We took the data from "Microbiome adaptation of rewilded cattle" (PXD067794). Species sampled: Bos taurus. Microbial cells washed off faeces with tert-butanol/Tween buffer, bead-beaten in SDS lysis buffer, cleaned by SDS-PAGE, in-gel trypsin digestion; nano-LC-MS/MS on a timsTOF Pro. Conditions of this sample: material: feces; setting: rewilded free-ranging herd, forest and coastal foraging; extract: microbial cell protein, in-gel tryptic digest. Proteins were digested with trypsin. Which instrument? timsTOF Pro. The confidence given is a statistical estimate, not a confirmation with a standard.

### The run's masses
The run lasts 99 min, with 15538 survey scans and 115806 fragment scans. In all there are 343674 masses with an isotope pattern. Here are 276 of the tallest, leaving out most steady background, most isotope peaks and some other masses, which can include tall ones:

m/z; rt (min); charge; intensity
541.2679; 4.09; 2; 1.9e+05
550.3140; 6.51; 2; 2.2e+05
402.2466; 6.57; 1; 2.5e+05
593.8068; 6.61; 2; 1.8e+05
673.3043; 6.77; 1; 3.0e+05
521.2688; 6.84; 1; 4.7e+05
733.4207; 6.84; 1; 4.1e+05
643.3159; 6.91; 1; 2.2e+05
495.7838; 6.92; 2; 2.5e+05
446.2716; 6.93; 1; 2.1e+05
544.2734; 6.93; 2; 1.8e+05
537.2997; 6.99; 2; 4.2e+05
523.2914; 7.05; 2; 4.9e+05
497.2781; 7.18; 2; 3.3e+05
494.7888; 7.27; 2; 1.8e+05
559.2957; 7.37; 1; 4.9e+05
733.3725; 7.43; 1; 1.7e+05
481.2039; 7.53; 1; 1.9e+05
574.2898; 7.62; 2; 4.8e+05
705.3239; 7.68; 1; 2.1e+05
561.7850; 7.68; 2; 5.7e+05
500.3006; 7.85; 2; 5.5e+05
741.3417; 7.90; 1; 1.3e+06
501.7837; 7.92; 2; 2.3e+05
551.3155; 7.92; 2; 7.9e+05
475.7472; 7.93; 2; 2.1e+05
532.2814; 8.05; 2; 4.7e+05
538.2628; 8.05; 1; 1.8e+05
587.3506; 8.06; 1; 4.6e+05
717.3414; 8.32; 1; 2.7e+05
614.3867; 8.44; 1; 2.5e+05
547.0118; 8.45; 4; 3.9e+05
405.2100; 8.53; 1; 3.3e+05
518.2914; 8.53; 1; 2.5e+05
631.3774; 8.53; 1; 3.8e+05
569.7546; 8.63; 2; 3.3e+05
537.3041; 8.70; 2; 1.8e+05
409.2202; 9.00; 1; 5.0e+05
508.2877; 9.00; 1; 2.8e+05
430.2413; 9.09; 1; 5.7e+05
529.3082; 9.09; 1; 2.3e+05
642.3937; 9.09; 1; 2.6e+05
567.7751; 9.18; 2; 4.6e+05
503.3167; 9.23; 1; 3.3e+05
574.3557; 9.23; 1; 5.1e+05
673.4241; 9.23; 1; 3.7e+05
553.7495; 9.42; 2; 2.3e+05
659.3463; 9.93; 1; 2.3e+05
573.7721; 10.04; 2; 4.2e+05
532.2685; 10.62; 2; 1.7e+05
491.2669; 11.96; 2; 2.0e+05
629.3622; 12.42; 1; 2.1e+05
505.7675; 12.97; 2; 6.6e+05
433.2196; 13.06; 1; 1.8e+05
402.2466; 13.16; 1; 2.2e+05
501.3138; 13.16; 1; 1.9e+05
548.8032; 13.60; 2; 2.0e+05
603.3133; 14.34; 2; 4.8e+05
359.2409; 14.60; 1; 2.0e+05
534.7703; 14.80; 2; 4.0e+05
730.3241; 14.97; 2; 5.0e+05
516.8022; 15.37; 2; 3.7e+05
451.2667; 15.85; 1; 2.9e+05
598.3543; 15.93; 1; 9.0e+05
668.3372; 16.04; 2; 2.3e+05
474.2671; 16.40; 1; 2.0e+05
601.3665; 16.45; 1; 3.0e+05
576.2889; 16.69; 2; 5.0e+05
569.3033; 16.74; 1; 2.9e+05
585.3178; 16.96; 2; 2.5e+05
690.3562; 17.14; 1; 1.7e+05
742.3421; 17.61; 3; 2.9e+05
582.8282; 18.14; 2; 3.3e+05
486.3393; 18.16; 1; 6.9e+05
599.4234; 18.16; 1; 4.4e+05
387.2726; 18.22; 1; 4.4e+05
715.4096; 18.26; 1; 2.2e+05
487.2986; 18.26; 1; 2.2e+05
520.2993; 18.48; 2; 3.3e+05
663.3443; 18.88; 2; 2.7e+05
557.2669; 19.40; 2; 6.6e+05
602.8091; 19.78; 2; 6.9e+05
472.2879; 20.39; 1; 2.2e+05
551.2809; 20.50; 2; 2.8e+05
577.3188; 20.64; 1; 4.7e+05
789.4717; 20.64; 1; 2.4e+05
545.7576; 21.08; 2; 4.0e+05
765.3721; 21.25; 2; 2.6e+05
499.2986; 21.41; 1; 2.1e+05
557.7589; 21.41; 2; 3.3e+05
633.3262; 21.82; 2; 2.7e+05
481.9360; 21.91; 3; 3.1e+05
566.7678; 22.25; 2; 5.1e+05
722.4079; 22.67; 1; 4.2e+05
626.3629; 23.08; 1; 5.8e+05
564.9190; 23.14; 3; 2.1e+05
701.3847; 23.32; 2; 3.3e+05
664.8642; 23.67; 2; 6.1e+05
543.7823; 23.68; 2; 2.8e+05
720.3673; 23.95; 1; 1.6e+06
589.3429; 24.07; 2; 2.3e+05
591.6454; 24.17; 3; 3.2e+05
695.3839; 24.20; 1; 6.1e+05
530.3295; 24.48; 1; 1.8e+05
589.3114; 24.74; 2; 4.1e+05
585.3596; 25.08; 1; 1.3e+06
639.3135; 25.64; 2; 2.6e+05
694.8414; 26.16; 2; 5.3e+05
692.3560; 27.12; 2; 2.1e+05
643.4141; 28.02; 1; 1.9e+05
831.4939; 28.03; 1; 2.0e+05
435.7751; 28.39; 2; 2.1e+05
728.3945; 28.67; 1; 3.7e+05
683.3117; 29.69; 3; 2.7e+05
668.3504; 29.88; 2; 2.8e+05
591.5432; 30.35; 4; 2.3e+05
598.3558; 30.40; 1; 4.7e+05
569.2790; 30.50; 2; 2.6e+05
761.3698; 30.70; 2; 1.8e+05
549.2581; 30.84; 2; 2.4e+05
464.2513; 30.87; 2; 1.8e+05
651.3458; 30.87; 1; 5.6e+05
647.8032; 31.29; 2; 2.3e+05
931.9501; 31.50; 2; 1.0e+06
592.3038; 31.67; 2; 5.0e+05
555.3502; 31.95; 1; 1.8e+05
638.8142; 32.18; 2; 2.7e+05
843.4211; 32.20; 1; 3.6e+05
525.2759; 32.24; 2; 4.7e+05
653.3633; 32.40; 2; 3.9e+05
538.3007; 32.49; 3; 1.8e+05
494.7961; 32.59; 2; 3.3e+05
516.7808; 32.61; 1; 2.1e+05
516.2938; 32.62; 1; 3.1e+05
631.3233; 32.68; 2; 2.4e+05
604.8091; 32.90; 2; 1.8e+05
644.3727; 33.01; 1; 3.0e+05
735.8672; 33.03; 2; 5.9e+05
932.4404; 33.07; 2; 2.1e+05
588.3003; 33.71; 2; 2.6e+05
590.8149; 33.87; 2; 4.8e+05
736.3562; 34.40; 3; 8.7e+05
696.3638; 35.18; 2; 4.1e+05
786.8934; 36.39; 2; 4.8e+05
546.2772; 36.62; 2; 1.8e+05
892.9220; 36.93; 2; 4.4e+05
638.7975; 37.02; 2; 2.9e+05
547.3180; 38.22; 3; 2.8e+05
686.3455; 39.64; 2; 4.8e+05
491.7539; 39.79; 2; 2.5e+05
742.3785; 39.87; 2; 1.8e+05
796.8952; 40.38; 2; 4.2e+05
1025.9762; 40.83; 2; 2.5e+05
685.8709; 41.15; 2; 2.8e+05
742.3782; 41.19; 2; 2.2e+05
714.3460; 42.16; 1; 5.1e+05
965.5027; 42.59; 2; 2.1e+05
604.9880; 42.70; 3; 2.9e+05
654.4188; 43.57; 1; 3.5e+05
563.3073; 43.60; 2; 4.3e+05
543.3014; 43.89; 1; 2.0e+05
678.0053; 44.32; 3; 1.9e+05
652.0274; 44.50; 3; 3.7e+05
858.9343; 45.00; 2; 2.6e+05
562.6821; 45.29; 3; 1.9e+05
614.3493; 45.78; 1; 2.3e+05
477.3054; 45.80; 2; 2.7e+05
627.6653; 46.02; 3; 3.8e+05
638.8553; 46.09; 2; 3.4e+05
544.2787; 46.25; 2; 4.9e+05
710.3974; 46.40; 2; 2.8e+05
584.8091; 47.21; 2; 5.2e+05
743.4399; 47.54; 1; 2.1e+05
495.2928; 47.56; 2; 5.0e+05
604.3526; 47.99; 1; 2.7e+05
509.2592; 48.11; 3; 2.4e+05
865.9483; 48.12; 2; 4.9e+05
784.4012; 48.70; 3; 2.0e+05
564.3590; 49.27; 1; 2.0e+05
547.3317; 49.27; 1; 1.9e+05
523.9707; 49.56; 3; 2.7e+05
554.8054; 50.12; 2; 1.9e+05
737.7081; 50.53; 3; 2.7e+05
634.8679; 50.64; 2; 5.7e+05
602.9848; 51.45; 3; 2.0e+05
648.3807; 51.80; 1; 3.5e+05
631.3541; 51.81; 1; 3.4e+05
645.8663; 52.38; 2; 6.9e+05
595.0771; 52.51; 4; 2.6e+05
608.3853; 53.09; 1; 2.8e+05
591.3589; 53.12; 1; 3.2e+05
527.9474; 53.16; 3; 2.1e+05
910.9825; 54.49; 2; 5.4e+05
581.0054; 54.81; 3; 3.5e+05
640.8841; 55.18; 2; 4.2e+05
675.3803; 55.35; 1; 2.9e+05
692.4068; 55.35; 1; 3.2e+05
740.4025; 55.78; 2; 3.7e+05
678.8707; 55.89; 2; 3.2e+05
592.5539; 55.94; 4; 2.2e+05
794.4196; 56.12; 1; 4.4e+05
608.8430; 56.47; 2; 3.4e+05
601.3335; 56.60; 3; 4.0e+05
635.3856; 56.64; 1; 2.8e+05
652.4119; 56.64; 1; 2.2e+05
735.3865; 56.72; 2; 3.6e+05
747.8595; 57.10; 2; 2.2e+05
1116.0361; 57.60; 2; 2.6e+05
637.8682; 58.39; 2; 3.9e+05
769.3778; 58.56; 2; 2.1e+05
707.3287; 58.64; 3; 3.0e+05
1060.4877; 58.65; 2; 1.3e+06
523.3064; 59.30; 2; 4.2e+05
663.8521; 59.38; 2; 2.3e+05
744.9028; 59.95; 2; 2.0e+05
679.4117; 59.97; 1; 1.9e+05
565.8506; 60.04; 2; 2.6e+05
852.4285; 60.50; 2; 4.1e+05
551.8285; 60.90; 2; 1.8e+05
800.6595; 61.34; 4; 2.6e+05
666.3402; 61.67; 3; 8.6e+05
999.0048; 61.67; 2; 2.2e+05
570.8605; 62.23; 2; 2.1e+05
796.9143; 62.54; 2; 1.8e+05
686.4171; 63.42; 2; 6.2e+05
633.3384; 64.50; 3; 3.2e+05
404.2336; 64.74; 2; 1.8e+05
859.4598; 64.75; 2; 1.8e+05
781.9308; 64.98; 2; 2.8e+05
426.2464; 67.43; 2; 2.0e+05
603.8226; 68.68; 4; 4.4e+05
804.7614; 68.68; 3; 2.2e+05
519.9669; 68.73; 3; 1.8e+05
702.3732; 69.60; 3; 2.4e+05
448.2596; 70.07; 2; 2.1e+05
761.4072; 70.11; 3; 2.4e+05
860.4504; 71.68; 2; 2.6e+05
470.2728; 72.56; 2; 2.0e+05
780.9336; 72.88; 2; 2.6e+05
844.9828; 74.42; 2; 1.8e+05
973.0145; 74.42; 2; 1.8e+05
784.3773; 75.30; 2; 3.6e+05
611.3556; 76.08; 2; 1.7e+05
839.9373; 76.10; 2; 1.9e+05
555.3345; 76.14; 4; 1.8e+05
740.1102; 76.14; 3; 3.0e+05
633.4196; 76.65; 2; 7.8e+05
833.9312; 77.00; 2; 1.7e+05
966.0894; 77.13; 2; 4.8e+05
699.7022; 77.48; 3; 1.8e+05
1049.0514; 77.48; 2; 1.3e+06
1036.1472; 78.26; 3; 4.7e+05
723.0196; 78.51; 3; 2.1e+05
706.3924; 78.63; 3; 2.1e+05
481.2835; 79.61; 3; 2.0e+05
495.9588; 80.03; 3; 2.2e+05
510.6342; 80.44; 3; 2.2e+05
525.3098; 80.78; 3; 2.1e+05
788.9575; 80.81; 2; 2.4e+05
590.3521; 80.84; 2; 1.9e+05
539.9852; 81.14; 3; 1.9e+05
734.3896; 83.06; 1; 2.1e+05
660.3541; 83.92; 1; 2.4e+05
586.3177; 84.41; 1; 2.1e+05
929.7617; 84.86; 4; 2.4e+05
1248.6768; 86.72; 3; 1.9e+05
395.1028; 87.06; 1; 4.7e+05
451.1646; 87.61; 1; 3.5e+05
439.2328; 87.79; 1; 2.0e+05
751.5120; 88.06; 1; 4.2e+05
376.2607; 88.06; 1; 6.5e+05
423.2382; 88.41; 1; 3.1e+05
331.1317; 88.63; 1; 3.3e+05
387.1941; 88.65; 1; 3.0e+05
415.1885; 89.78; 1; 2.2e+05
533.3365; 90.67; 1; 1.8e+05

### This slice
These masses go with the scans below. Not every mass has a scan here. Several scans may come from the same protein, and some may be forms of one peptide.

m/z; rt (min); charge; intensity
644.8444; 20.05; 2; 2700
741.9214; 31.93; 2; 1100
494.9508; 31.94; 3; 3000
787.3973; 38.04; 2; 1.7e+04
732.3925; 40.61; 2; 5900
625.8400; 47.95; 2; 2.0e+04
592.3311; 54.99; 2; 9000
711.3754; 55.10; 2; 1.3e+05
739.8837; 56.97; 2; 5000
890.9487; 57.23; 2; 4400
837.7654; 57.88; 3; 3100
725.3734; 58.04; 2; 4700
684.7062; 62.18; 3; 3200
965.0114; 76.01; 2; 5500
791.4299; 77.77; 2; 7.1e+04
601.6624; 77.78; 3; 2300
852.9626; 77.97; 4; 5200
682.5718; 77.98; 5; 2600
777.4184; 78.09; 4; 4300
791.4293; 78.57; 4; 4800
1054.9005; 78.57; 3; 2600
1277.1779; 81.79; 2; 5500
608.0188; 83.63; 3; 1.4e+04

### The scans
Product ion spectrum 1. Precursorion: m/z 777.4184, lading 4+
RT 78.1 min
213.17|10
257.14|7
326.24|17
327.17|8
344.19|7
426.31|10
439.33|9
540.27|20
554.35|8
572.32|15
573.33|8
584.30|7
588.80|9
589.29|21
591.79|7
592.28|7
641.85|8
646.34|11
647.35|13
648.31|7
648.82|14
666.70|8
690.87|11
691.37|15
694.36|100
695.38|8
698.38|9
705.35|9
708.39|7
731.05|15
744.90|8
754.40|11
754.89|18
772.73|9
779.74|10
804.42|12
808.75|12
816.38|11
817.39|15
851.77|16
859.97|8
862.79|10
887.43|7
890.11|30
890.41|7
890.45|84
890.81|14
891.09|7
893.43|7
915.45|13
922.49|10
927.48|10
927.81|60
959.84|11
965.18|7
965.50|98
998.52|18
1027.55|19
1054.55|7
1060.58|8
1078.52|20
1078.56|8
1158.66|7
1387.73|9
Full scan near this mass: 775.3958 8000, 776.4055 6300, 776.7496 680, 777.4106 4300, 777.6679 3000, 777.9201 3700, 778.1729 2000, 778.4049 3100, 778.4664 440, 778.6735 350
Annotated peaks: 572.32 y5+, 816.38 y7+ +ED, 915.45 y8+ +V, 1078.52 y9+ +Y, 589.29 y10++ +V, 1387.73 y12+ +PL, 694.36 y12++, 779.74 y20+++, 808.75 y21+++ +S, 851.77 y22+++ +E, 890.11 y23+++ +D, 927.81 y24+++ +L, 965.50 y25+++ +L, 998.52 y26+++ +V, 326.24 b3+ +IVL, 439.33 b4+ +L, 554.35 b5+ +D, 1054.55 b9+, 754.40 b13++, 890.45 y23+++ isotope
Best candidate: IVLLDESFHPLNELVPLVYVEDPKGN[Deamidated]R
Estimated probability: 0.95
Competing matches: -
From: Alpha-2-macroglobulin (A2M, Q7SIH1)

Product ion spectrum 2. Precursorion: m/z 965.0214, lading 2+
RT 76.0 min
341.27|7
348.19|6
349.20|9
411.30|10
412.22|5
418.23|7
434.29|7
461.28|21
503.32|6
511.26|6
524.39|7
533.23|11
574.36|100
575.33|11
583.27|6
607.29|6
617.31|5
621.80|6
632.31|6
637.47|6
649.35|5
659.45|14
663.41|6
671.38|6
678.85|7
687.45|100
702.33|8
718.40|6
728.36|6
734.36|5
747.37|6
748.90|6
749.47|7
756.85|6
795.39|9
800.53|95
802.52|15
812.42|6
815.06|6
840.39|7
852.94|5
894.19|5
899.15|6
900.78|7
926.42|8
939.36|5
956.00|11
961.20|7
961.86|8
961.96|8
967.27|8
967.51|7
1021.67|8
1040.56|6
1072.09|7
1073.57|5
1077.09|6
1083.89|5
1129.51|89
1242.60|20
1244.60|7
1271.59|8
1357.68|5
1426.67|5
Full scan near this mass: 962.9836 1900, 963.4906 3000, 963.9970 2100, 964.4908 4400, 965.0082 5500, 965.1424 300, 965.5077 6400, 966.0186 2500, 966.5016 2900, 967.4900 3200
Annotated peaks: 533.23 y5+, 632.31 y6+ +V, 1129.51 y11+, 1242.60 y12+ +L, 621.80 y12++, 795.39 y15++ +YAI, 503.32 b4+, 574.36 b5+ +A, 687.45 b6+ +I, 800.53 b7+ +L, 659.45 a6+, 348.19 int IYA, 461.28 int LIYA
Best candidate: LLIYAILPDGEVVGDS[Formyl]AR
Estimated probability: 0.35
Competing matches: -
From: Alpha-2-macroglobulin (A2M, Q7SIH1), if the peptide is right

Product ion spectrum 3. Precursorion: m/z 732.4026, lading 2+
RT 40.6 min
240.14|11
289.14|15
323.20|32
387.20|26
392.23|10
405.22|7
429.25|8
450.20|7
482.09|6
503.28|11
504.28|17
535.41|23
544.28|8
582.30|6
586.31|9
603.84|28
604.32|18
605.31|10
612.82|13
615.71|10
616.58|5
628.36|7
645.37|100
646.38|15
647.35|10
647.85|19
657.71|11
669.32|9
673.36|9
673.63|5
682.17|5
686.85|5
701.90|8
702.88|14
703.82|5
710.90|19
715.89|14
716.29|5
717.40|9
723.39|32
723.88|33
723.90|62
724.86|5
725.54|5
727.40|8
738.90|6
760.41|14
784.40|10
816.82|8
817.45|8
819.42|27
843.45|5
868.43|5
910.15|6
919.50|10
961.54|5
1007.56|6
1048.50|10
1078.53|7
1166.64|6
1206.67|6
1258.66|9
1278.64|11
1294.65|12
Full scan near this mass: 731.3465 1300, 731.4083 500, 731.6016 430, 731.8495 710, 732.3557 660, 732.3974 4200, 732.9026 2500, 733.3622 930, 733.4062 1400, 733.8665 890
Annotated peaks: 645.37 y5+, 760.41 y6+ +D, 1206.67 y10+, 603.84 y10++, 647.35 y11++ +S, 405.22 b3+ +[Carbamidomethyl]-LSF, 504.28 b4+ +V, 819.42 b7+ +TVD, 628.36 y5-NH3+, 240.14 b2-H2O+, 387.20 b3-H2O+, 723.39 p-H2O++, 723.90 p-NH3++
Best candidate: [Carbamidomethyl]-LSFVTVDSNLRR
Estimated probability: 0.85
Competing matches: -
From: Alpha-2-macroglobulin (A2M, Q7SIH1)

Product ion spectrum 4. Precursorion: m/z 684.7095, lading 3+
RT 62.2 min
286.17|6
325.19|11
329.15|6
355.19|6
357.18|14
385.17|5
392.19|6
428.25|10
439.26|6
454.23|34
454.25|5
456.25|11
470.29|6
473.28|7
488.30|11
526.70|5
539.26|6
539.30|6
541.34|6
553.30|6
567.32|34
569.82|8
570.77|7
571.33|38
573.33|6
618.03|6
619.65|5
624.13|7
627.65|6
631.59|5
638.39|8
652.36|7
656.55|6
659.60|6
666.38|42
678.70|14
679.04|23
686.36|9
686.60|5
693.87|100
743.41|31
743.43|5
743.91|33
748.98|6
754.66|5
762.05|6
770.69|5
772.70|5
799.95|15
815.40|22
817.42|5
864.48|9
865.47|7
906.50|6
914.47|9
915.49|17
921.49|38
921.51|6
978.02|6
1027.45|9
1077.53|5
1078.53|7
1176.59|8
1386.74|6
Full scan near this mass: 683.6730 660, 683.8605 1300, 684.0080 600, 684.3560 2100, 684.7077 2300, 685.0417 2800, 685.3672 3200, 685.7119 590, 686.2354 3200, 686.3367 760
Annotated peaks: 571.33 y5+, 286.17 y5++, 686.36 y6+ +D, 815.40 y7+ +E, 914.47 y8+ +V, 1077.53 y9+ +Y, 539.26 y9++, 1176.59 y10+ +V, 1386.74 y12+ +PL, 693.87 y12++, 743.41 y13++ +V, 799.95 y14++ +L, 864.48 y15++ +E, 921.49 y16++ +N, 978.02 y17++ +L, 652.36 y17+++, 325.19 b3+ +PLN, 454.23 b4+ +E, 567.32 b5+ +L, 666.38 b6+ +V, 329.15 y3-NH3+, 638.39 a6+, 678.70 p-H2O+++, 679.04 p-NH3+++, 357.18 int LNE, 439.26 int ELVP, 456.25 int NELV, 473.28 int PLVY, 743.91 y13++ isotope, 1078.53 y9+ isotope
Best candidate: PLNELVPLVYVEDPKGNR
Estimated probability: 0.99
Competing matches: -
From: Alpha-2-macroglobulin (A2M, Q7SIH1)

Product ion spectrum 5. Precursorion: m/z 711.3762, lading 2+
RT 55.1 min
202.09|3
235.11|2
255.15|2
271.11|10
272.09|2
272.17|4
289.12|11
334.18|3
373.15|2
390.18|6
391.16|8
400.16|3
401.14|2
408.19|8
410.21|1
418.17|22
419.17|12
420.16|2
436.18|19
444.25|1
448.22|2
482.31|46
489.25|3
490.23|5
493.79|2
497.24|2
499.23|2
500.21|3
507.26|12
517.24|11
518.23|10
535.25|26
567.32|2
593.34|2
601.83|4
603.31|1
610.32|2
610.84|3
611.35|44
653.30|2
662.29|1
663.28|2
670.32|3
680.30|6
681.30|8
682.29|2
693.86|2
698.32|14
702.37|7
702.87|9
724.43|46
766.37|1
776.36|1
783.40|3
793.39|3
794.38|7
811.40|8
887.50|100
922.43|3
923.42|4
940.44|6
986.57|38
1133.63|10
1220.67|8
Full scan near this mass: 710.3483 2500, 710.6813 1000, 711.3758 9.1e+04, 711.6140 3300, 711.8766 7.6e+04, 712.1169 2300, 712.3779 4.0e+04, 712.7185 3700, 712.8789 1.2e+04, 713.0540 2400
Annotated peaks: 272.17 y2+ +PR, 482.31 y4+ +PL, 611.35 y5+ +E, 724.43 y6+ +L, 887.50 y7+ +Y, 444.25 y7++, 986.57 y8+ +V, 493.79 y8++, 1133.63 y9+ +F, 567.32 y9++, 1220.67 y10+ +S, 610.84 y10++, 202.09 b2+ +SN, 289.12 b3+ +S, 436.18 b4+ +F, 535.25 b5+ +V, 698.32 b6+ +Y, 811.40 b7+ +L, 940.44 b8+ +E, 255.15 y2-NH3+, 593.34 y5-H2O+, 601.83 y10-H2O++, 271.11 b3-H2O+, 272.09 b3-NH3+, 418.17 b4-H2O+, 517.24 b5-H2O+, 518.23 b5-NH3+, 680.30 b6-H2O+, 681.30 b6-NH3+, 793.39 b7-H2O+, 794.38 b7-NH3+, 922.43 b8-H2O+, 923.42 b8-NH3+, 408.19 a4+, 507.26 a5+, 670.32 a6+, 783.40 a7+, 702.37 p-H2O++, 702.87 p-NH3++, 334.18 int SFV, 410.21 int FVY, 448.22 int NSFV, 497.24 int SFVY
Best candidate: SNSFVYLEPLPR
Estimated probability: 0.99
Competing matches: -
From: Alpha-2-macroglobulin (A2M, Q7SIH1)

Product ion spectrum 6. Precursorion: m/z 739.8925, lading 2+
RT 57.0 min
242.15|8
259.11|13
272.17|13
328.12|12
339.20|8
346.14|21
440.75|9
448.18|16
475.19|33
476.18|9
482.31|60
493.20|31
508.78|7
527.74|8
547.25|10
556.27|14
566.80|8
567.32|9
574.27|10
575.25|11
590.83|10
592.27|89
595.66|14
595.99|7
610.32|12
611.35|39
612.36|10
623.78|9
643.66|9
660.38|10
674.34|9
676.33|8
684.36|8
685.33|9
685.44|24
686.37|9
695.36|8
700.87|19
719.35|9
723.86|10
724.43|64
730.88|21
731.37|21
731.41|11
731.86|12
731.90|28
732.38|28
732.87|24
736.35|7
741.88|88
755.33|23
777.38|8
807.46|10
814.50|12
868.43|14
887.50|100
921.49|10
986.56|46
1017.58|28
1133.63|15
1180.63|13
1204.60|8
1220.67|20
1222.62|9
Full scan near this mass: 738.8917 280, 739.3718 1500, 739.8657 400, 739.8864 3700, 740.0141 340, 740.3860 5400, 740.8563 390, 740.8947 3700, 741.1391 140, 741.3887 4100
Annotated peaks: 272.17 y2+ +PR, 482.31 y4+ +PL, 611.35 y5+ +E, 724.43 y6+ +L, 887.50 y7+ +Y, 986.56 y8+ +V, 1133.63 y9+ +F, 567.32 y9++, 1220.67 y10+ +S, 259.11 b2+ +[Carbamidomethyl]-SN, 346.14 b3+ +S, 493.20 b4+ +F, 592.27 b5+ +V, 755.33 b6+ +Y, 868.43 b7+ +L, 328.12 b3-H2O+, 475.19 b4-H2O+, 476.18 b4-NH3+, 574.27 b5-H2O+, 575.25 b5-NH3+, 730.88 p-H2O++, 731.37 p-NH3++
Best candidate: [Carbamidomethyl]-SNSFVYLEPLPR
Estimated probability: 0.30
Competing matches: -
From: Alpha-2-macroglobulin (A2M, Q7SIH1), if the peptide is right

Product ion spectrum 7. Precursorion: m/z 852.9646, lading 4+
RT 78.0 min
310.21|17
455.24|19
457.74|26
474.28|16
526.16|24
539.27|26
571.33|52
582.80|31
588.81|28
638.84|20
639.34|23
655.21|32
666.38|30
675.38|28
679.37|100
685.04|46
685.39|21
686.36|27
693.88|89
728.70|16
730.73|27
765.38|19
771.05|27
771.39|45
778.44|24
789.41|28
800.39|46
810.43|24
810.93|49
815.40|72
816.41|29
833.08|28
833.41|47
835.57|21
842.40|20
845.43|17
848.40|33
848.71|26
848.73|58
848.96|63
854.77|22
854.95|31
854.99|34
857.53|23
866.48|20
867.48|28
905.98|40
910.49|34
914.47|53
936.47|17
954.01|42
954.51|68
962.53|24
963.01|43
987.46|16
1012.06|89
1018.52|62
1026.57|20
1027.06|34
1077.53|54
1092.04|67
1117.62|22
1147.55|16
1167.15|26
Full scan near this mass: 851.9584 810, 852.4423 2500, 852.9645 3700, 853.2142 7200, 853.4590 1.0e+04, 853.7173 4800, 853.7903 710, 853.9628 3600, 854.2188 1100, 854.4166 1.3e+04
Relative to scan 4, the neutral mass is about 1356.72 Da heavier. Recurring here: scan 4's y5+, y6+, y7+, y8+, y9+, y9++ and y12++.
Annotated peaks: 474.28 y4+, 571.33 y5+ +P, 686.36 y6+ +D, 815.40 y7+ +E, 914.47 y8+ +V, 457.74 y8++, 1077.53 y9+ +Y, 539.27 y9++, 588.81 y10++ +V, 693.88 y12++ +PL, 1026.57 y18++, 857.53 b7+, 679.37 b11++, 905.98 b15++, 962.53 b16++ +L, 1012.06 b17++ +V, 954.01 b16-NH3++, 848.71 p-NH3++++, 666.38 int PLNELV, 848.96 p-NH3++++ isotope, 954.51 b16-NH3++ isotope, 1027.06 y18++ isotope
Best candidate: FRIVLLDESFHPLNELVPLVYVEDPKGNR
Estimated probability: 0.90
Competing matches: -
From: Alpha-2-macroglobulin (A2M, Q7SIH1)

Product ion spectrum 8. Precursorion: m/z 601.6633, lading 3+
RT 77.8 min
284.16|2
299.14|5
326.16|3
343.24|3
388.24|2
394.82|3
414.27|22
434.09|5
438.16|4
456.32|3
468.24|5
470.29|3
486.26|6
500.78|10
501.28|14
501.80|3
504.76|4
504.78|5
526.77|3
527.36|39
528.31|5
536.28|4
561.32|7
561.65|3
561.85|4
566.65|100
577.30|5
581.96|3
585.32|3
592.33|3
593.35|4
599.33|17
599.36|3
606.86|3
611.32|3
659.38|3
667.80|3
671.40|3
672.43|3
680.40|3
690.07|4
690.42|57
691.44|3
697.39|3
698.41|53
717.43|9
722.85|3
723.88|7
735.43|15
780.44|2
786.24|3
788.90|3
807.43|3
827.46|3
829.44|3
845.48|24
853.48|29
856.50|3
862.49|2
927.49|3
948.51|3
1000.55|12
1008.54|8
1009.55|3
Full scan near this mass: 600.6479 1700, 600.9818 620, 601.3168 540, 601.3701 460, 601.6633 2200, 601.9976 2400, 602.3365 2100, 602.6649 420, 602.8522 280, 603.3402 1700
Annotated peaks: 659.38 y10++, 723.88 y11++ +E, 486.26 b4+, 599.33 b5+ +L, 698.41 b6+ +V, 845.48 b7+ +F, 1008.54 b8+ +Y, 504.78 b8++, 468.24 b4-H2O+, 680.40 b6-H2O+, 827.46 b7-H2O+, 577.30 b9-H2O++, 470.29 int KELV
Best candidate: DLKELVFYYLIM[Carbamidomethyl]AK
Estimated probability: 0.30
Competing matches: DLKELVFYYLIMAK[Carbamidomethyl] - 0.05
From: Alpha-2-macroglobulin (A2M, Q7SIH1), if the peptide is right

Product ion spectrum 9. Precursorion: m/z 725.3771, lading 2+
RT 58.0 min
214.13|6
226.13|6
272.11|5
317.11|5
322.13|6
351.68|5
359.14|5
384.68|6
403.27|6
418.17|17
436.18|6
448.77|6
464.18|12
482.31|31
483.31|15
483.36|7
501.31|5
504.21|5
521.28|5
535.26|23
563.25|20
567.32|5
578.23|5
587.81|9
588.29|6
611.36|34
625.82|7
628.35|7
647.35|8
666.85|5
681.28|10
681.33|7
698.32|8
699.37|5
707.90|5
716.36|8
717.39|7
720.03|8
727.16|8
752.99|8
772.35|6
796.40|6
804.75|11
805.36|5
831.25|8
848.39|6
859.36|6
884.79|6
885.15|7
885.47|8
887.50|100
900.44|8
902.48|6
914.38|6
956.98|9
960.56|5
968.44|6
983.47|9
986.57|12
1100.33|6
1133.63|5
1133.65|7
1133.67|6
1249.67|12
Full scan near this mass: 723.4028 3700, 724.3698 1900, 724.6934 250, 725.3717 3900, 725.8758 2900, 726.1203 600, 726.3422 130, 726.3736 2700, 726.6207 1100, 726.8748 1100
Annotated peaks: 482.31 y4+, 611.36 y5+ +E, 887.50 y7+ +YL, 986.57 y8+ +V, 1133.63 y9+ +F, 567.32 y9++, 317.11 b3+ +S[Formyl]NS, 464.18 b4+ +F, 563.25 b5+ +V, 968.44 b8+ +YLE, 535.26 a5+, 716.36 p-H2O++
Best candidate: S[Formyl]NSFVYLEPLPR
Estimated probability: 0.15
Competing matches: SNS[Formyl]FVYLEPLPR - 0.15; [Formyl]-SNSFVYLEPLPR - 0.05
From: Alpha-2-macroglobulin (A2M, Q7SIH1), if the peptide is right

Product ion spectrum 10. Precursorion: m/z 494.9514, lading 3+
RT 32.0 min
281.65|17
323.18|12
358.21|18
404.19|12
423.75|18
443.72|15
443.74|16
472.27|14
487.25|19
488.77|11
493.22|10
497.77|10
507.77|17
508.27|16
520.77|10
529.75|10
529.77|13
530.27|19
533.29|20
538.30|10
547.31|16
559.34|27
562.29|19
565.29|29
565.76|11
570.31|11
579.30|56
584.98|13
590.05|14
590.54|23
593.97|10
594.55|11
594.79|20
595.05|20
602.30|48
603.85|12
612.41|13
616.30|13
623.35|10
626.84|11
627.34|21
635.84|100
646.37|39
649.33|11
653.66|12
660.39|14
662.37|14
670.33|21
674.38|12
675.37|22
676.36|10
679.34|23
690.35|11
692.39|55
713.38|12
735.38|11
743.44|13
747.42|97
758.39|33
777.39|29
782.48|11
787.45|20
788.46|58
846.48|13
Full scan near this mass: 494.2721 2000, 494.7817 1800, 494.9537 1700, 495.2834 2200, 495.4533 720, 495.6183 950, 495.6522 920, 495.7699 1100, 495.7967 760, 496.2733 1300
Annotated peaks: 358.21 y3+ +PNK, 602.30 y5+ +PM[Oxidation], 758.39 y7+ +GV, 443.74 y8++ +K, 529.77 y10++ +DG, 579.30 y11++ +V, 635.84 y12++ +L, 692.39 y13++ +L, 782.48 b8+, 538.30 y5-CH4SO+, 497.77 y10-CH4SO++, 520.77 y10-H2O++, 547.31 y11-CH4SO++, 603.85 y12-CH4SO++, 626.84 y12-H2O++, 627.34 y12-NH3++, 660.39 y13-CH4SO++
Best candidate: VLLVDGKGVPM[Oxidation]PNK
Estimated probability: 0.99
Competing matches: -
From: Alpha-2-macroglobulin (A2M, Q7SIH1)

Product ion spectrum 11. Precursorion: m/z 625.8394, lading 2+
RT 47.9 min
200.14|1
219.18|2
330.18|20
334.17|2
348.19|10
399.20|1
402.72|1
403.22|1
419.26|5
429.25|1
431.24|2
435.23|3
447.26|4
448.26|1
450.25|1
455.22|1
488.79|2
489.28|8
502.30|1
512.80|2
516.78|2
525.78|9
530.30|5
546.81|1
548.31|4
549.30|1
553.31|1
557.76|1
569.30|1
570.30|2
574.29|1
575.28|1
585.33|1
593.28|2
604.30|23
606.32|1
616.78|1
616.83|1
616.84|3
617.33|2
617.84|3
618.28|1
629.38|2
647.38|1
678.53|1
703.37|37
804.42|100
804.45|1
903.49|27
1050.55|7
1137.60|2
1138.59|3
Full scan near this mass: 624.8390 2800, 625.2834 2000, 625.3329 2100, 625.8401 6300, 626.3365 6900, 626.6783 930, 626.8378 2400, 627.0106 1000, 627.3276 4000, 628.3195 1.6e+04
Annotated peaks: 489.28 y4+, 604.30 y5+ +D, 703.37 y6+ +V, 804.42 y7+ +T, 402.72 y7++, 903.49 y8+ +V, 1050.55 y9+ +F, 525.78 y9++, 1137.60 y10+ +S, 569.30 y10++, 348.19 b3+ +LSF, 447.26 b4+ +V, 548.31 b5+ +T, 647.38 b6+ +V, 516.78 y9-H2O++, 330.18 b3-H2O+, 429.25 b4-H2O+, 530.30 b5-H2O+, 629.38 b6-H2O+, 419.26 a4+, 616.84 p-H2O++, 617.33 p-NH3++, 435.23 int SFVT, 617.84 p-NH3++ isotope
Best candidate: LSFVTVDSNLR
Estimated probability: 0.99
Competing matches: -
From: Alpha-2-macroglobulin (A2M, Q7SIH1)

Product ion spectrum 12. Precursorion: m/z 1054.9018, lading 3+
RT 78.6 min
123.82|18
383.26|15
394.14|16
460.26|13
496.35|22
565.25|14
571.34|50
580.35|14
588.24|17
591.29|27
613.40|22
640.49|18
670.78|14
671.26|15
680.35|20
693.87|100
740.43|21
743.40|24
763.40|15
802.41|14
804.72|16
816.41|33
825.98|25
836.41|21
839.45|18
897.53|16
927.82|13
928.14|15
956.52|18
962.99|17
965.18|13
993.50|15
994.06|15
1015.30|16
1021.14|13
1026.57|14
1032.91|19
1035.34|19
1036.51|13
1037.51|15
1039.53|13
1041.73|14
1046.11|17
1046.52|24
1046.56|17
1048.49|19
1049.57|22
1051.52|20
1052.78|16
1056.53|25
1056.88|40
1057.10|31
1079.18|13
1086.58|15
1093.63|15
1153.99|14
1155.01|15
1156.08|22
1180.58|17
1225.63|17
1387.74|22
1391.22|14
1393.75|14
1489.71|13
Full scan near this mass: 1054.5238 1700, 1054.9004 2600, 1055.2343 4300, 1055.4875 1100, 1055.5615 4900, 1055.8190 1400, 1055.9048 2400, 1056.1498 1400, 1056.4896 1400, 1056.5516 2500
Annotated peaks: 571.34 y5+, 693.87 y12++, 743.40 y13++ +V, 1026.57 y18++, 965.18 y25+++, 383.26 b3+ +[Carbamidomethyl]-IVL, 496.35 b4+ +L, 740.43 b6+ +DE, 839.45 b14++, 994.06 b17++ +VPL, 1086.58 y19-NH3++, 956.52 b8-H2O+
Best candidate: [Carbamidomethyl]-IVLLDESFHPLNELVPLVYVEDPKGNR
Estimated probability: 0.40
Competing matches: -
From: Alpha-2-macroglobulin (A2M, Q7SIH1), if the peptide is right

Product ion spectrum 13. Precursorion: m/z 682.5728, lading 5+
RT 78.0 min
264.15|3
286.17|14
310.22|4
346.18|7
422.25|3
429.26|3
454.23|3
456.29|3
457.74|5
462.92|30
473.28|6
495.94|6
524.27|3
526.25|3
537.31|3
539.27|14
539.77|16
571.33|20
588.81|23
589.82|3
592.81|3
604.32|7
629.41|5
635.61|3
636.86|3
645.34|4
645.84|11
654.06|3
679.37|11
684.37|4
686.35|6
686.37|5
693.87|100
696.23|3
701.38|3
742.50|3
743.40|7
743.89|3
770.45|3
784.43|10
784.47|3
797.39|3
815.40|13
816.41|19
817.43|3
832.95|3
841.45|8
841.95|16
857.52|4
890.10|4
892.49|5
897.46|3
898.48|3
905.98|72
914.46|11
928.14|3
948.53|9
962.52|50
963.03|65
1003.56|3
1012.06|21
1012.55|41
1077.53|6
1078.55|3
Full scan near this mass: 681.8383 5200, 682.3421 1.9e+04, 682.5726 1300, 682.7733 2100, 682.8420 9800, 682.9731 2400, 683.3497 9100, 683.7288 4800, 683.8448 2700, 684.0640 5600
Same neutral mass as scan 7, at another charge and at about the same time. Recurring here: that scan's y6+, y7+, y8+, y8++, y9+, y9++, y10++ and y12++.
Annotated peaks: 346.18 y3+ +GNR, 571.33 y5+ +PK, 286.17 y5++, 686.35 y6+ +D, 815.40 y7+ +E, 914.46 y8+ +V, 457.74 y8++, 1077.53 y9+ +Y, 539.27 y9++, 588.81 y10++ +V, 645.34 y11++ +L, 693.87 y12++ +P, 462.92 y12+++, 743.40 y13++ +V, 495.94 y13+++, 629.41 b5+, 742.50 b6+ +L, 857.52 b7+ +D, 429.26 b7++, 537.31 b9++ +ES, 679.37 b11++ +FH, 784.43 b13++ +PL, 841.45 b14++ +N, 905.98 b15++ +E, 604.32 b15+++, 962.52 b16++ +L, 1012.06 b17++ +V, 797.39 y7-H2O+, 897.46 y8-NH3+, 832.95 b14-NH3++, 1003.56 b17-NH3++, 454.23 int PLNE, 539.77 y9++ isotope, 841.95 b14++ isotope, 963.03 b16++ isotope, 1012.55 b17++ isotope
Best candidate: FRIVLLDESFHPLNELVPLVYVEDPKGNR
Estimated probability: 0.99
Competing matches: -
From: Alpha-2-macroglobulin (A2M, Q7SIH1)

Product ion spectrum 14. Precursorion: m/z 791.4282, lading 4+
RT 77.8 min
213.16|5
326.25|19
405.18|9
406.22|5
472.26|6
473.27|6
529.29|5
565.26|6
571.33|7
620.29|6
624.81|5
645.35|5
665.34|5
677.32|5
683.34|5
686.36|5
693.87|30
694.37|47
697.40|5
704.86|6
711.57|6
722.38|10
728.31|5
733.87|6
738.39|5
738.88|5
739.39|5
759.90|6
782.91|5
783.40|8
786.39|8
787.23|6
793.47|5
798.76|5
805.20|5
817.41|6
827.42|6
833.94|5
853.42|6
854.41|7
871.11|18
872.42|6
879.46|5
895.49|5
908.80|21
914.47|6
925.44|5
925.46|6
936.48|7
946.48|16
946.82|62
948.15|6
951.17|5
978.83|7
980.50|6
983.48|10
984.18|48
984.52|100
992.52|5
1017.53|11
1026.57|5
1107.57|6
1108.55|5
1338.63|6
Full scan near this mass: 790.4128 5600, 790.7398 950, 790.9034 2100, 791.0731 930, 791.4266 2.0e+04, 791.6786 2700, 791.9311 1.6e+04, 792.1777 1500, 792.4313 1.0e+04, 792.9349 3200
Annotated peaks: 571.33 y5+, 686.36 y6+ +D, 914.47 y8+ +VE, 645.35 y11++ +LVY, 693.87 y12++ +P, 1026.57 y18++, 827.42 y21+++ +SFH[Carbamidomethyl], 908.80 y23+++ +DE, 946.48 y24+++ +L, 984.18 y25+++ +L, 738.39 y25++++, 213.16 b2+ +IV, 326.25 b3+ +L, 782.91 b13++, 694.37 y12++ isotope, 984.52 y25+++ isotope
Best candidate: IVLLDESFH[Carbamidomethyl]PLNELVPLVYVEDPKGNR
Estimated probability: 0.25
Competing matches: IVLLD[Carbamidomethyl]ESFHPLNELVPLVYVEDPKGNR - 0.05
From: Alpha-2-macroglobulin (A2M, Q7SIH1), if the peptide is right

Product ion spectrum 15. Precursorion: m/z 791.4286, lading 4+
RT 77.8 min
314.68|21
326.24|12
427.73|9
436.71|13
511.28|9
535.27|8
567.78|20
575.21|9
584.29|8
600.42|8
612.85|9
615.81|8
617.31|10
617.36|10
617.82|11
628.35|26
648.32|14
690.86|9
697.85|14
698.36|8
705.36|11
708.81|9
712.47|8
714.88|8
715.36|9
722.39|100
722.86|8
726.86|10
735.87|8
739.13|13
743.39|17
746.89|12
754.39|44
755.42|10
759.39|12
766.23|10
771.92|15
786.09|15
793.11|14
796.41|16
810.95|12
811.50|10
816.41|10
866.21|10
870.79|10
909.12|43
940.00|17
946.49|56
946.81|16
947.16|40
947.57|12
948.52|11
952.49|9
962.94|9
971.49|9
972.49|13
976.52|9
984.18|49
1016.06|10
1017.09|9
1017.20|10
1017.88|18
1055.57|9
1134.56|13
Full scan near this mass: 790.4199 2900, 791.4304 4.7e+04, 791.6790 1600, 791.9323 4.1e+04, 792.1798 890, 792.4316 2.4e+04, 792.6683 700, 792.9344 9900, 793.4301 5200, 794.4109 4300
Annotated peaks: 628.35 y5+, 314.68 y5++, 743.39 y6+ +D, 436.71 y7++ +E, 971.49 y8+ +V, 1134.56 y9+ +Y, 567.78 y9++, 617.31 y10++ +V, 722.39 y12++ +PL, 771.92 y13++ +V, 946.49 y24+++, 984.18 y25+++ +L, 1017.20 y26+++ +V, 326.24 b3+ +IVL, 754.39 b13++, 617.82 y10++ isotope
Best candidate: IVLLDESFHPLNELVPLVYVEDPK[Carbamidomethyl]GNR
Estimated probability: 0.35
Competing matches: -
From: Alpha-2-macroglobulin (A2M, Q7SIH1), if the peptide is right

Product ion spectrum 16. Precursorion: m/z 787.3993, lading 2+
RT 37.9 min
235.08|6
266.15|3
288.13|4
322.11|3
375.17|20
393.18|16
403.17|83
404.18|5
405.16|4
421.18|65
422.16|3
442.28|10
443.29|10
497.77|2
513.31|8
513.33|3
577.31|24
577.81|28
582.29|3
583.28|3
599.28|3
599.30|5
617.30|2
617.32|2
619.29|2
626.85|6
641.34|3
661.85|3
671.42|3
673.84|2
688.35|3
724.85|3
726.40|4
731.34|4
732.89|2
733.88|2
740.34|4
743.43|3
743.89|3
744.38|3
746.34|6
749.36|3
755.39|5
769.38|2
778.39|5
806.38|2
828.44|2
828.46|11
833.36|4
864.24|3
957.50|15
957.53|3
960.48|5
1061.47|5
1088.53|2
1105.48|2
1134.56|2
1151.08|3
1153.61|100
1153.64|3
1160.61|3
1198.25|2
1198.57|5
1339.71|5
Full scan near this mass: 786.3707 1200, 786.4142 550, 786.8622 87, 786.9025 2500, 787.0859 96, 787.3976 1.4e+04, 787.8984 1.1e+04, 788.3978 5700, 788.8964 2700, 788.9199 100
Annotated peaks: 442.28 y4+, 513.31 y5+ +A, 828.46 y8+ +SDI, 957.50 y9+ +E, 1153.61 y11+ +PV, 577.31 y11++, 626.85 y12++ +V, 1339.71 y13+ +S, 743.89 y14++ +M[Oxidation], 235.08 b2+ +SM[Oxidation], 322.11 b3+ +S, 421.18 b4+ +V, 617.30 b6+ +PV, 746.34 b7+ +E, 833.36 b8+ +S, 1061.47 b10+ +DI, 661.85 y13-NH3++, 403.17 b4-H2O+, 599.28 b6-H2O+, 393.18 a4+, 778.39 p-H2O++, 577.81 y11++ isotope
Best candidate: SM[Oxidation]SVPVESDIAPVAR
Estimated probability: 0.99
Competing matches: -
From: Alpha-2-macroglobulin (A2M, Q7SIH1)

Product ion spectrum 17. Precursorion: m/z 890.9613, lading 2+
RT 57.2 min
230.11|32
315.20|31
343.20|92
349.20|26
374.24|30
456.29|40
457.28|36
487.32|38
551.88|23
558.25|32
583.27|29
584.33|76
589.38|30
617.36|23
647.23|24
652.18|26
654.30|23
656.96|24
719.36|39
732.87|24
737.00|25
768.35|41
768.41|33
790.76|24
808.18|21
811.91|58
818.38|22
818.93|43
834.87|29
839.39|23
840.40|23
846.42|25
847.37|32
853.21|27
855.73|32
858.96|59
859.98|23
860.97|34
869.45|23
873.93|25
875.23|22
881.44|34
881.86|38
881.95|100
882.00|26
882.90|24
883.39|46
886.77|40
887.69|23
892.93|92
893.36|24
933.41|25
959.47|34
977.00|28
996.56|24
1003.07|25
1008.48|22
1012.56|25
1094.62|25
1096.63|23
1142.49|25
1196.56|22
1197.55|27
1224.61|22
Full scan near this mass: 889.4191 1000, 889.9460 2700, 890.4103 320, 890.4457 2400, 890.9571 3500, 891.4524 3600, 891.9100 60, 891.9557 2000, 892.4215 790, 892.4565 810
Annotated peaks: 374.24 y3+ +QVK, 487.32 y4+ +I, 1094.62 y9+, 818.93 y14++, 558.25 b5+, 933.41 b8+ +EVM[Oxidation], 768.35 b7-H2O+, 858.96 p-CH4SO++, 881.95 p-H2O++
Best candidate: [Carbamidomethyl]-SPTSQEVM[Oxidation]FLTIQVK
Estimated probability: 0.40
Competing matches: -
From: Alpha-2-macroglobulin (A2M, Q7SIH1), if the peptide is right

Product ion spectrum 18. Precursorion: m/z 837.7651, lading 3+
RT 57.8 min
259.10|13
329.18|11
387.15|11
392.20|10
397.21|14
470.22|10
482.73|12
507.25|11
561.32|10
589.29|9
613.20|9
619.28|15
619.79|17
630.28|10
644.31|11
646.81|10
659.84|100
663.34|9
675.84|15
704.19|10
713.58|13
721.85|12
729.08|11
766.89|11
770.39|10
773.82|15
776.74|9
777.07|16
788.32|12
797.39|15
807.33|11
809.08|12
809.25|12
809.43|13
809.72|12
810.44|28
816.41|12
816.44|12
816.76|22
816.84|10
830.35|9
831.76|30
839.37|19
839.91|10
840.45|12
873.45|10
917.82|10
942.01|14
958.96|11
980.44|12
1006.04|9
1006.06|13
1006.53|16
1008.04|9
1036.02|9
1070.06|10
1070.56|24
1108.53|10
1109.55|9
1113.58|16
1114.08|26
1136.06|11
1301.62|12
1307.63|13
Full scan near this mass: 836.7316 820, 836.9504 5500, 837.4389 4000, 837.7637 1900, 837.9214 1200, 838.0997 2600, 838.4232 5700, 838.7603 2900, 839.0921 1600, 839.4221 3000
Annotated peaks: 1006.04 y17++, 1070.06 y18++ +Q, 1113.58 y19++ +S, 630.28 b6+, 1109.55 b20++, 873.45 b16-NH3++, 1036.02 b19-H2O++, 831.76 p-H2O+++, 1006.53 y17++ isotope, 1070.56 y18++ isotope, 1114.08 y19++ isotope
Best candidate: SPTSQEVM[Oxidation]FLTIQVKGPTQEFK
Estimated probability: 0.60
Competing matches: -
From: Alpha-2-macroglobulin (A2M, Q7SIH1), if the peptide is right

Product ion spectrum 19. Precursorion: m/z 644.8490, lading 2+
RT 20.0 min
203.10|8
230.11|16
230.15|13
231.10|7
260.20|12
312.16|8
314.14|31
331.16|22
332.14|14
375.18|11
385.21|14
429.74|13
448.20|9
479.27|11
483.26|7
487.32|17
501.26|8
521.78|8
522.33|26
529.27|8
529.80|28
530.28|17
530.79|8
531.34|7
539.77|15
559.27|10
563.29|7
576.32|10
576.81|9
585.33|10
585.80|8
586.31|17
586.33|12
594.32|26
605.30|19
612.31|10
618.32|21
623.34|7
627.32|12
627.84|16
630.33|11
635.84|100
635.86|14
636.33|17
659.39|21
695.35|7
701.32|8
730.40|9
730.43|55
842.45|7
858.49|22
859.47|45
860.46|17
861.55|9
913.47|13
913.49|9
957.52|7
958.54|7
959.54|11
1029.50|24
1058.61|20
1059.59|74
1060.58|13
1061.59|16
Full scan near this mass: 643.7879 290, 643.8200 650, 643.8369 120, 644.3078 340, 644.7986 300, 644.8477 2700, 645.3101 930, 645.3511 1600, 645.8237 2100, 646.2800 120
Annotated peaks: 260.20 y2+ +LK, 522.33 y4+ +YV, 659.39 y5+ +H, 730.43 y6+ +A, 859.47 y7+ +Q[Deamidated], 958.54 y8+ +V, 1059.59 y9+ +T, 594.32 y10++ +Q, 230.11 b2+ +TQ, 331.16 b3+ +T, 559.27 b5+ +VQ[Deamidated], 1029.50 b9+, 842.45 y7-NH3+, 521.78 y9-NH3++, 585.33 y10-H2O++, 585.80 y10-NH3++, 314.14 b3-NH3+, 612.31 b6-H2O+, 375.18 b7-H2O++, 563.29 b10-NH3++, 635.84 p-H2O++, 636.33 p-NH3++
Best candidate: TQTVQ[Deamidated]AHYVLK
Estimated probability: 0.80
Competing matches: TQ[Deamidated]TVQAHYVLK - 0.20
From: Alpha-2-macroglobulin (A2M, Q7SIH1)

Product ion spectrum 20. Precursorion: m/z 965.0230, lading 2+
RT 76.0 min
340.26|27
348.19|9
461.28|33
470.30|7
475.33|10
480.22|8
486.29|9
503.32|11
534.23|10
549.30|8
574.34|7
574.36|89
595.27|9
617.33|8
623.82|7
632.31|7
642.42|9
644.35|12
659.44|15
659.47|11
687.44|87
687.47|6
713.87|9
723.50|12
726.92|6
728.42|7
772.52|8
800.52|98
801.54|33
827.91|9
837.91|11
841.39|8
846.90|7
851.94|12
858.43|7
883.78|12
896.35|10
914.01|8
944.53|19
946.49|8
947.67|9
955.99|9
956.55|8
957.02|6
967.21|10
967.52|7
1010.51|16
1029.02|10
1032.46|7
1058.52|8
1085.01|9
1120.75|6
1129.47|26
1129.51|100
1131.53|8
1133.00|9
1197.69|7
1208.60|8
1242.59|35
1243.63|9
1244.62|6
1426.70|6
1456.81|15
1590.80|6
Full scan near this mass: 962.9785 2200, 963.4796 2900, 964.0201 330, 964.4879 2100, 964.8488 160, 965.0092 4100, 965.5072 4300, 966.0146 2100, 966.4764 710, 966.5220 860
Annotated peaks: 632.31 y6+, 1032.46 y10+, 1129.51 y11+ +P, 1242.59 y12+ +L, 1426.70 y14+ +AI, 713.87 y14++, 851.94 y16++ +IY, 340.26 b3+ +LLI, 503.32 b4+ +Y, 574.36 b5+ +A, 687.44 b6+ +I, 800.52 b7+ +L, 348.19 int IYA, 461.28 int LIYA
Best candidate: LLIYAILPDGEVVGDS[Formyl]AR
Estimated probability: 0.35
Competing matches: -
From: Alpha-2-macroglobulin (A2M, Q7SIH1), if the peptide is right

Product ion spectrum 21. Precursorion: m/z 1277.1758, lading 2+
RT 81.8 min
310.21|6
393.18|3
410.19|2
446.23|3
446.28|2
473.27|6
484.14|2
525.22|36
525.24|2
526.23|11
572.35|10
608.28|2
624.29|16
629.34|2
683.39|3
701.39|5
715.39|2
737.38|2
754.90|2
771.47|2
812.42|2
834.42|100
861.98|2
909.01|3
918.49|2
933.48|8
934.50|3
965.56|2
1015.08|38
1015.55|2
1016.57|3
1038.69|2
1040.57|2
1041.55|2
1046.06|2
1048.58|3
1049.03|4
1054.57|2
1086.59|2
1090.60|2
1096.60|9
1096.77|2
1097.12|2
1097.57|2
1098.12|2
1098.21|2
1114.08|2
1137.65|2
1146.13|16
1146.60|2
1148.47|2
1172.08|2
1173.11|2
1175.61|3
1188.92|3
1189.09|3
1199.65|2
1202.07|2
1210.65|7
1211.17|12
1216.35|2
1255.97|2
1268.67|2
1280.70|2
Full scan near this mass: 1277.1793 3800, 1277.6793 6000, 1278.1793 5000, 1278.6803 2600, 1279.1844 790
Relative to scan 1, the neutral mass is about 553.31 Da lighter. Recurring here: that scan's b9+. Moved by the same mass: that scan's y9+ to 525.22 (y4+ here), y12+ to 834.42 (y7+ here).
Annotated peaks: 525.22 y4+, 624.29 y5+ +V, 737.38 y6+ +L, 834.42 y7+ +P, 933.48 y8+ +V, 1175.61 y10+ +EL, 683.39 b6+, 1054.57 b9+ +SFH, 909.01 b16++, 1015.08 b18++ +LV, 1096.60 b19++ +Y, 1146.13 b20++ +V, 1210.65 b21++ +E, 1049.03 y18-H2O++, 1268.67 p-NH3++, 310.21 int LVP, 473.27 int PLVY, 572.35 int PLVYV, 701.39 int PLVYVE
Best candidate: IVLLDESFHPLNELVPLVYVED
Estimated probability: 0.99
Competing matches: -
From: Alpha-2-macroglobulin (A2M, Q7SIH1)

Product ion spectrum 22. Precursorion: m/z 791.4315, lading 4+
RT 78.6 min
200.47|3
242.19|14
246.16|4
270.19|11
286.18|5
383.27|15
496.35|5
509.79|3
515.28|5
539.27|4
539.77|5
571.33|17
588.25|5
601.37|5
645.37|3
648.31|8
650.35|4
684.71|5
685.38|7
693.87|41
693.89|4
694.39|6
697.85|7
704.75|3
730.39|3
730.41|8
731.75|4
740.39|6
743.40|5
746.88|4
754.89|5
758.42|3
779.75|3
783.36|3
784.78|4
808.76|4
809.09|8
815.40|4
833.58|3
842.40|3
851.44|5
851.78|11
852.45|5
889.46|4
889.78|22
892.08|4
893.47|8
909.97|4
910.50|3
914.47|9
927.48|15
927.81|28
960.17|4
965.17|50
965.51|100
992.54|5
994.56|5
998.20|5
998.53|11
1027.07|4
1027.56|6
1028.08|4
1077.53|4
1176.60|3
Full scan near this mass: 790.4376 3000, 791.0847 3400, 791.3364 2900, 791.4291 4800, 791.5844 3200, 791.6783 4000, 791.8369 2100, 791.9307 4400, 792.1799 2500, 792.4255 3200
Compared with scan 13, the neutral mass is about 246.13 Da lighter. Recurring here: scan 13's y5+, y7+, y8+, y9+, y9++, y12++ and y13++. Shifted by that mass: that scan's b5+ to 383.27 (b3+ here).
Annotated peaks: 571.33 y5+, 815.40 y7+ +ED, 914.47 y8+ +V, 1077.53 y9+ +Y, 539.27 y9++, 1176.60 y10+ +V, 693.87 y12++ +PL, 743.40 y13++ +V, 684.71 y18+++, 730.39 y19+++ +H, 851.44 y22+++ +ESF, 889.78 y23+++ +D, 927.48 y24+++ +L, 965.17 y25+++ +L, 998.20 y26+++ +V, 383.27 b3+ +[Carbamidomethyl]-IVL, 496.35 b4+ +L, 242.19 a2+, 851.78 y22+++ isotope, 927.81 y24+++ isotope, 965.51 y25+++ isotope, 998.53 y26+++ isotope
Best candidate: [Carbamidomethyl]-IVLLDESFHPLNELVPLVYVEDPKGNR
Estimated probability: 0.85
Competing matches: -
From: Alpha-2-macroglobulin (A2M, Q7SIH1)

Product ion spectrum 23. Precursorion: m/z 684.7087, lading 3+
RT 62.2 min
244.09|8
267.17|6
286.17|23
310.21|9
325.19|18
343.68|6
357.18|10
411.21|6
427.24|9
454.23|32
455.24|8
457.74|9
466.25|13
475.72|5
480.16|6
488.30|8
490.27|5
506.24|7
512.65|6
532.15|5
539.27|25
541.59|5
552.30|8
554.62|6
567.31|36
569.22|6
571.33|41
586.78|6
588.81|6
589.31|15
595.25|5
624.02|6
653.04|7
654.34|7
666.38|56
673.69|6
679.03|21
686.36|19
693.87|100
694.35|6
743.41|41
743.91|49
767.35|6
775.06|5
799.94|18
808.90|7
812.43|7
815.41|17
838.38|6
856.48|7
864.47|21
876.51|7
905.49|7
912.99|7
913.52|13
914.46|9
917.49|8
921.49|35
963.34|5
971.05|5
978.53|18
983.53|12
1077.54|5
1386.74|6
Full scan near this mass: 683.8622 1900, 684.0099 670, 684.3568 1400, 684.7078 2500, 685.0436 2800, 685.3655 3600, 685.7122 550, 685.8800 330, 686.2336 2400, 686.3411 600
Same precursor as scan 4 and at about the same time. The peaks in common include that scan's y9+, y9++, y12+, y12++, y13++, y14++, y15++ and y16++.
Annotated peaks: 571.33 y5+, 286.17 y5++, 686.36 y6+ +D, 343.68 y6++, 815.41 y7+ +E, 914.46 y8+ +V, 457.74 y8++, 1077.54 y9+ +Y, 539.27 y9++, 588.81 y10++ +V, 1386.74 y12+ +PL, 693.87 y12++, 743.41 y13++ +V, 799.94 y14++ +L, 864.47 y15++ +E, 921.49 y16++ +N, 325.19 b3+ +PLN, 454.23 b4+ +E, 567.31 b5+ +L, 666.38 b6+ +V, 876.51 b8+ +PL, 912.99 y16-NH3++, 679.03 p-NH3+++, 244.09 int NE, 310.21 int LVP, 357.18 int LNE, 743.91 y13++ isotope
Best candidate: PLNELVPLVYVEDPKGNR
Estimated probability: 0.99
Competing matches: -
From: Alpha-2-macroglobulin (A2M, Q7SIH1)

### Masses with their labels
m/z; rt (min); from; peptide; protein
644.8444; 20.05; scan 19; TQTVQ[Deamidated]AHYVLK (site uncertain); A2M
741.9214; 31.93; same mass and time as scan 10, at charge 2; VLLVDGKGVPM[Oxidation]PNK; A2M
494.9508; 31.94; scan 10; VLLVDGKGVPM[Oxidation]PNK; A2M
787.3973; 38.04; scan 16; SM[Oxidation]SVPVESDIAPVAR; A2M
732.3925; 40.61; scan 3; [Carbamidomethyl]-LSFVTVDSNLRR; A2M
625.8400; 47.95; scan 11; LSFVTVDSNLR; A2M
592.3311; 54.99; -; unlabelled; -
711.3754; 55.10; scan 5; SNSFVYLEPLPR; A2M
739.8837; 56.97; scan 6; [Carbamidomethyl]-SNSFVYLEPLPR (only a guess); A2M, if the peptide is right
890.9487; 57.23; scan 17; [Carbamidomethyl]-SPTSQEVM[Oxidation]FLTIQVK (only a guess); A2M, if the peptide is right
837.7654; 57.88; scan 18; SPTSQEVM[Oxidation]FLTIQVKGPTQEFK (uncertain); A2M, if the peptide is right
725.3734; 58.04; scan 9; S[Formyl]NSFVYLEPLPR (only a guess); A2M, if the peptide is right
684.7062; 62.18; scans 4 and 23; PLNELVPLVYVEDPKGNR; A2M
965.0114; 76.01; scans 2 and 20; LLIYAILPDGEVVGDS[Formyl]AR (only a guess); A2M, if the peptide is right
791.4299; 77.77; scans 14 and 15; IVLLDESFHPLNELVPLVYVEDPK[Carbamidomethyl]GNR (only a guess); A2M, if the peptide is right
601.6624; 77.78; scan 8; DLKELVFYYLIM[Carbamidomethyl]AK (only a guess); A2M, if the peptide is right
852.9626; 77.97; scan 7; FRIVLLDESFHPLNELVPLVYVEDPKGNR; A2M
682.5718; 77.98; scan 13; FRIVLLDESFHPLNELVPLVYVEDPKGNR; A2M
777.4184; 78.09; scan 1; IVLLDESFHPLNELVPLVYVEDPKGN[Deamidated]R; A2M
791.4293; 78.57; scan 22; [Carbamidomethyl]-IVLLDESFHPLNELVPLVYVEDPKGNR; A2M
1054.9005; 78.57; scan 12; [Carbamidomethyl]-IVLLDESFHPLNELVPLVYVEDPKGNR (only a guess); A2M, if the peptide is right
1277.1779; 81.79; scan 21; IVLLDESFHPLNELVPLVYVED; A2M
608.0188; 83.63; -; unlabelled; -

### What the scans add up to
- Scans 1, 3, 4, 5, 7, 10, 11, 13, 16, 19, 21, 22 and 23: 10 peptides of Alpha-2-macroglobulin (A2M, Q7SIH1). These scans cover residues 146-174, 350-361, 369-382, 455-466, 473-483 and 525-539 of its 1510 residues. Scans 2, 6, 8, 9, 12, 14, 15, 17, 18 and 20 may belong here too.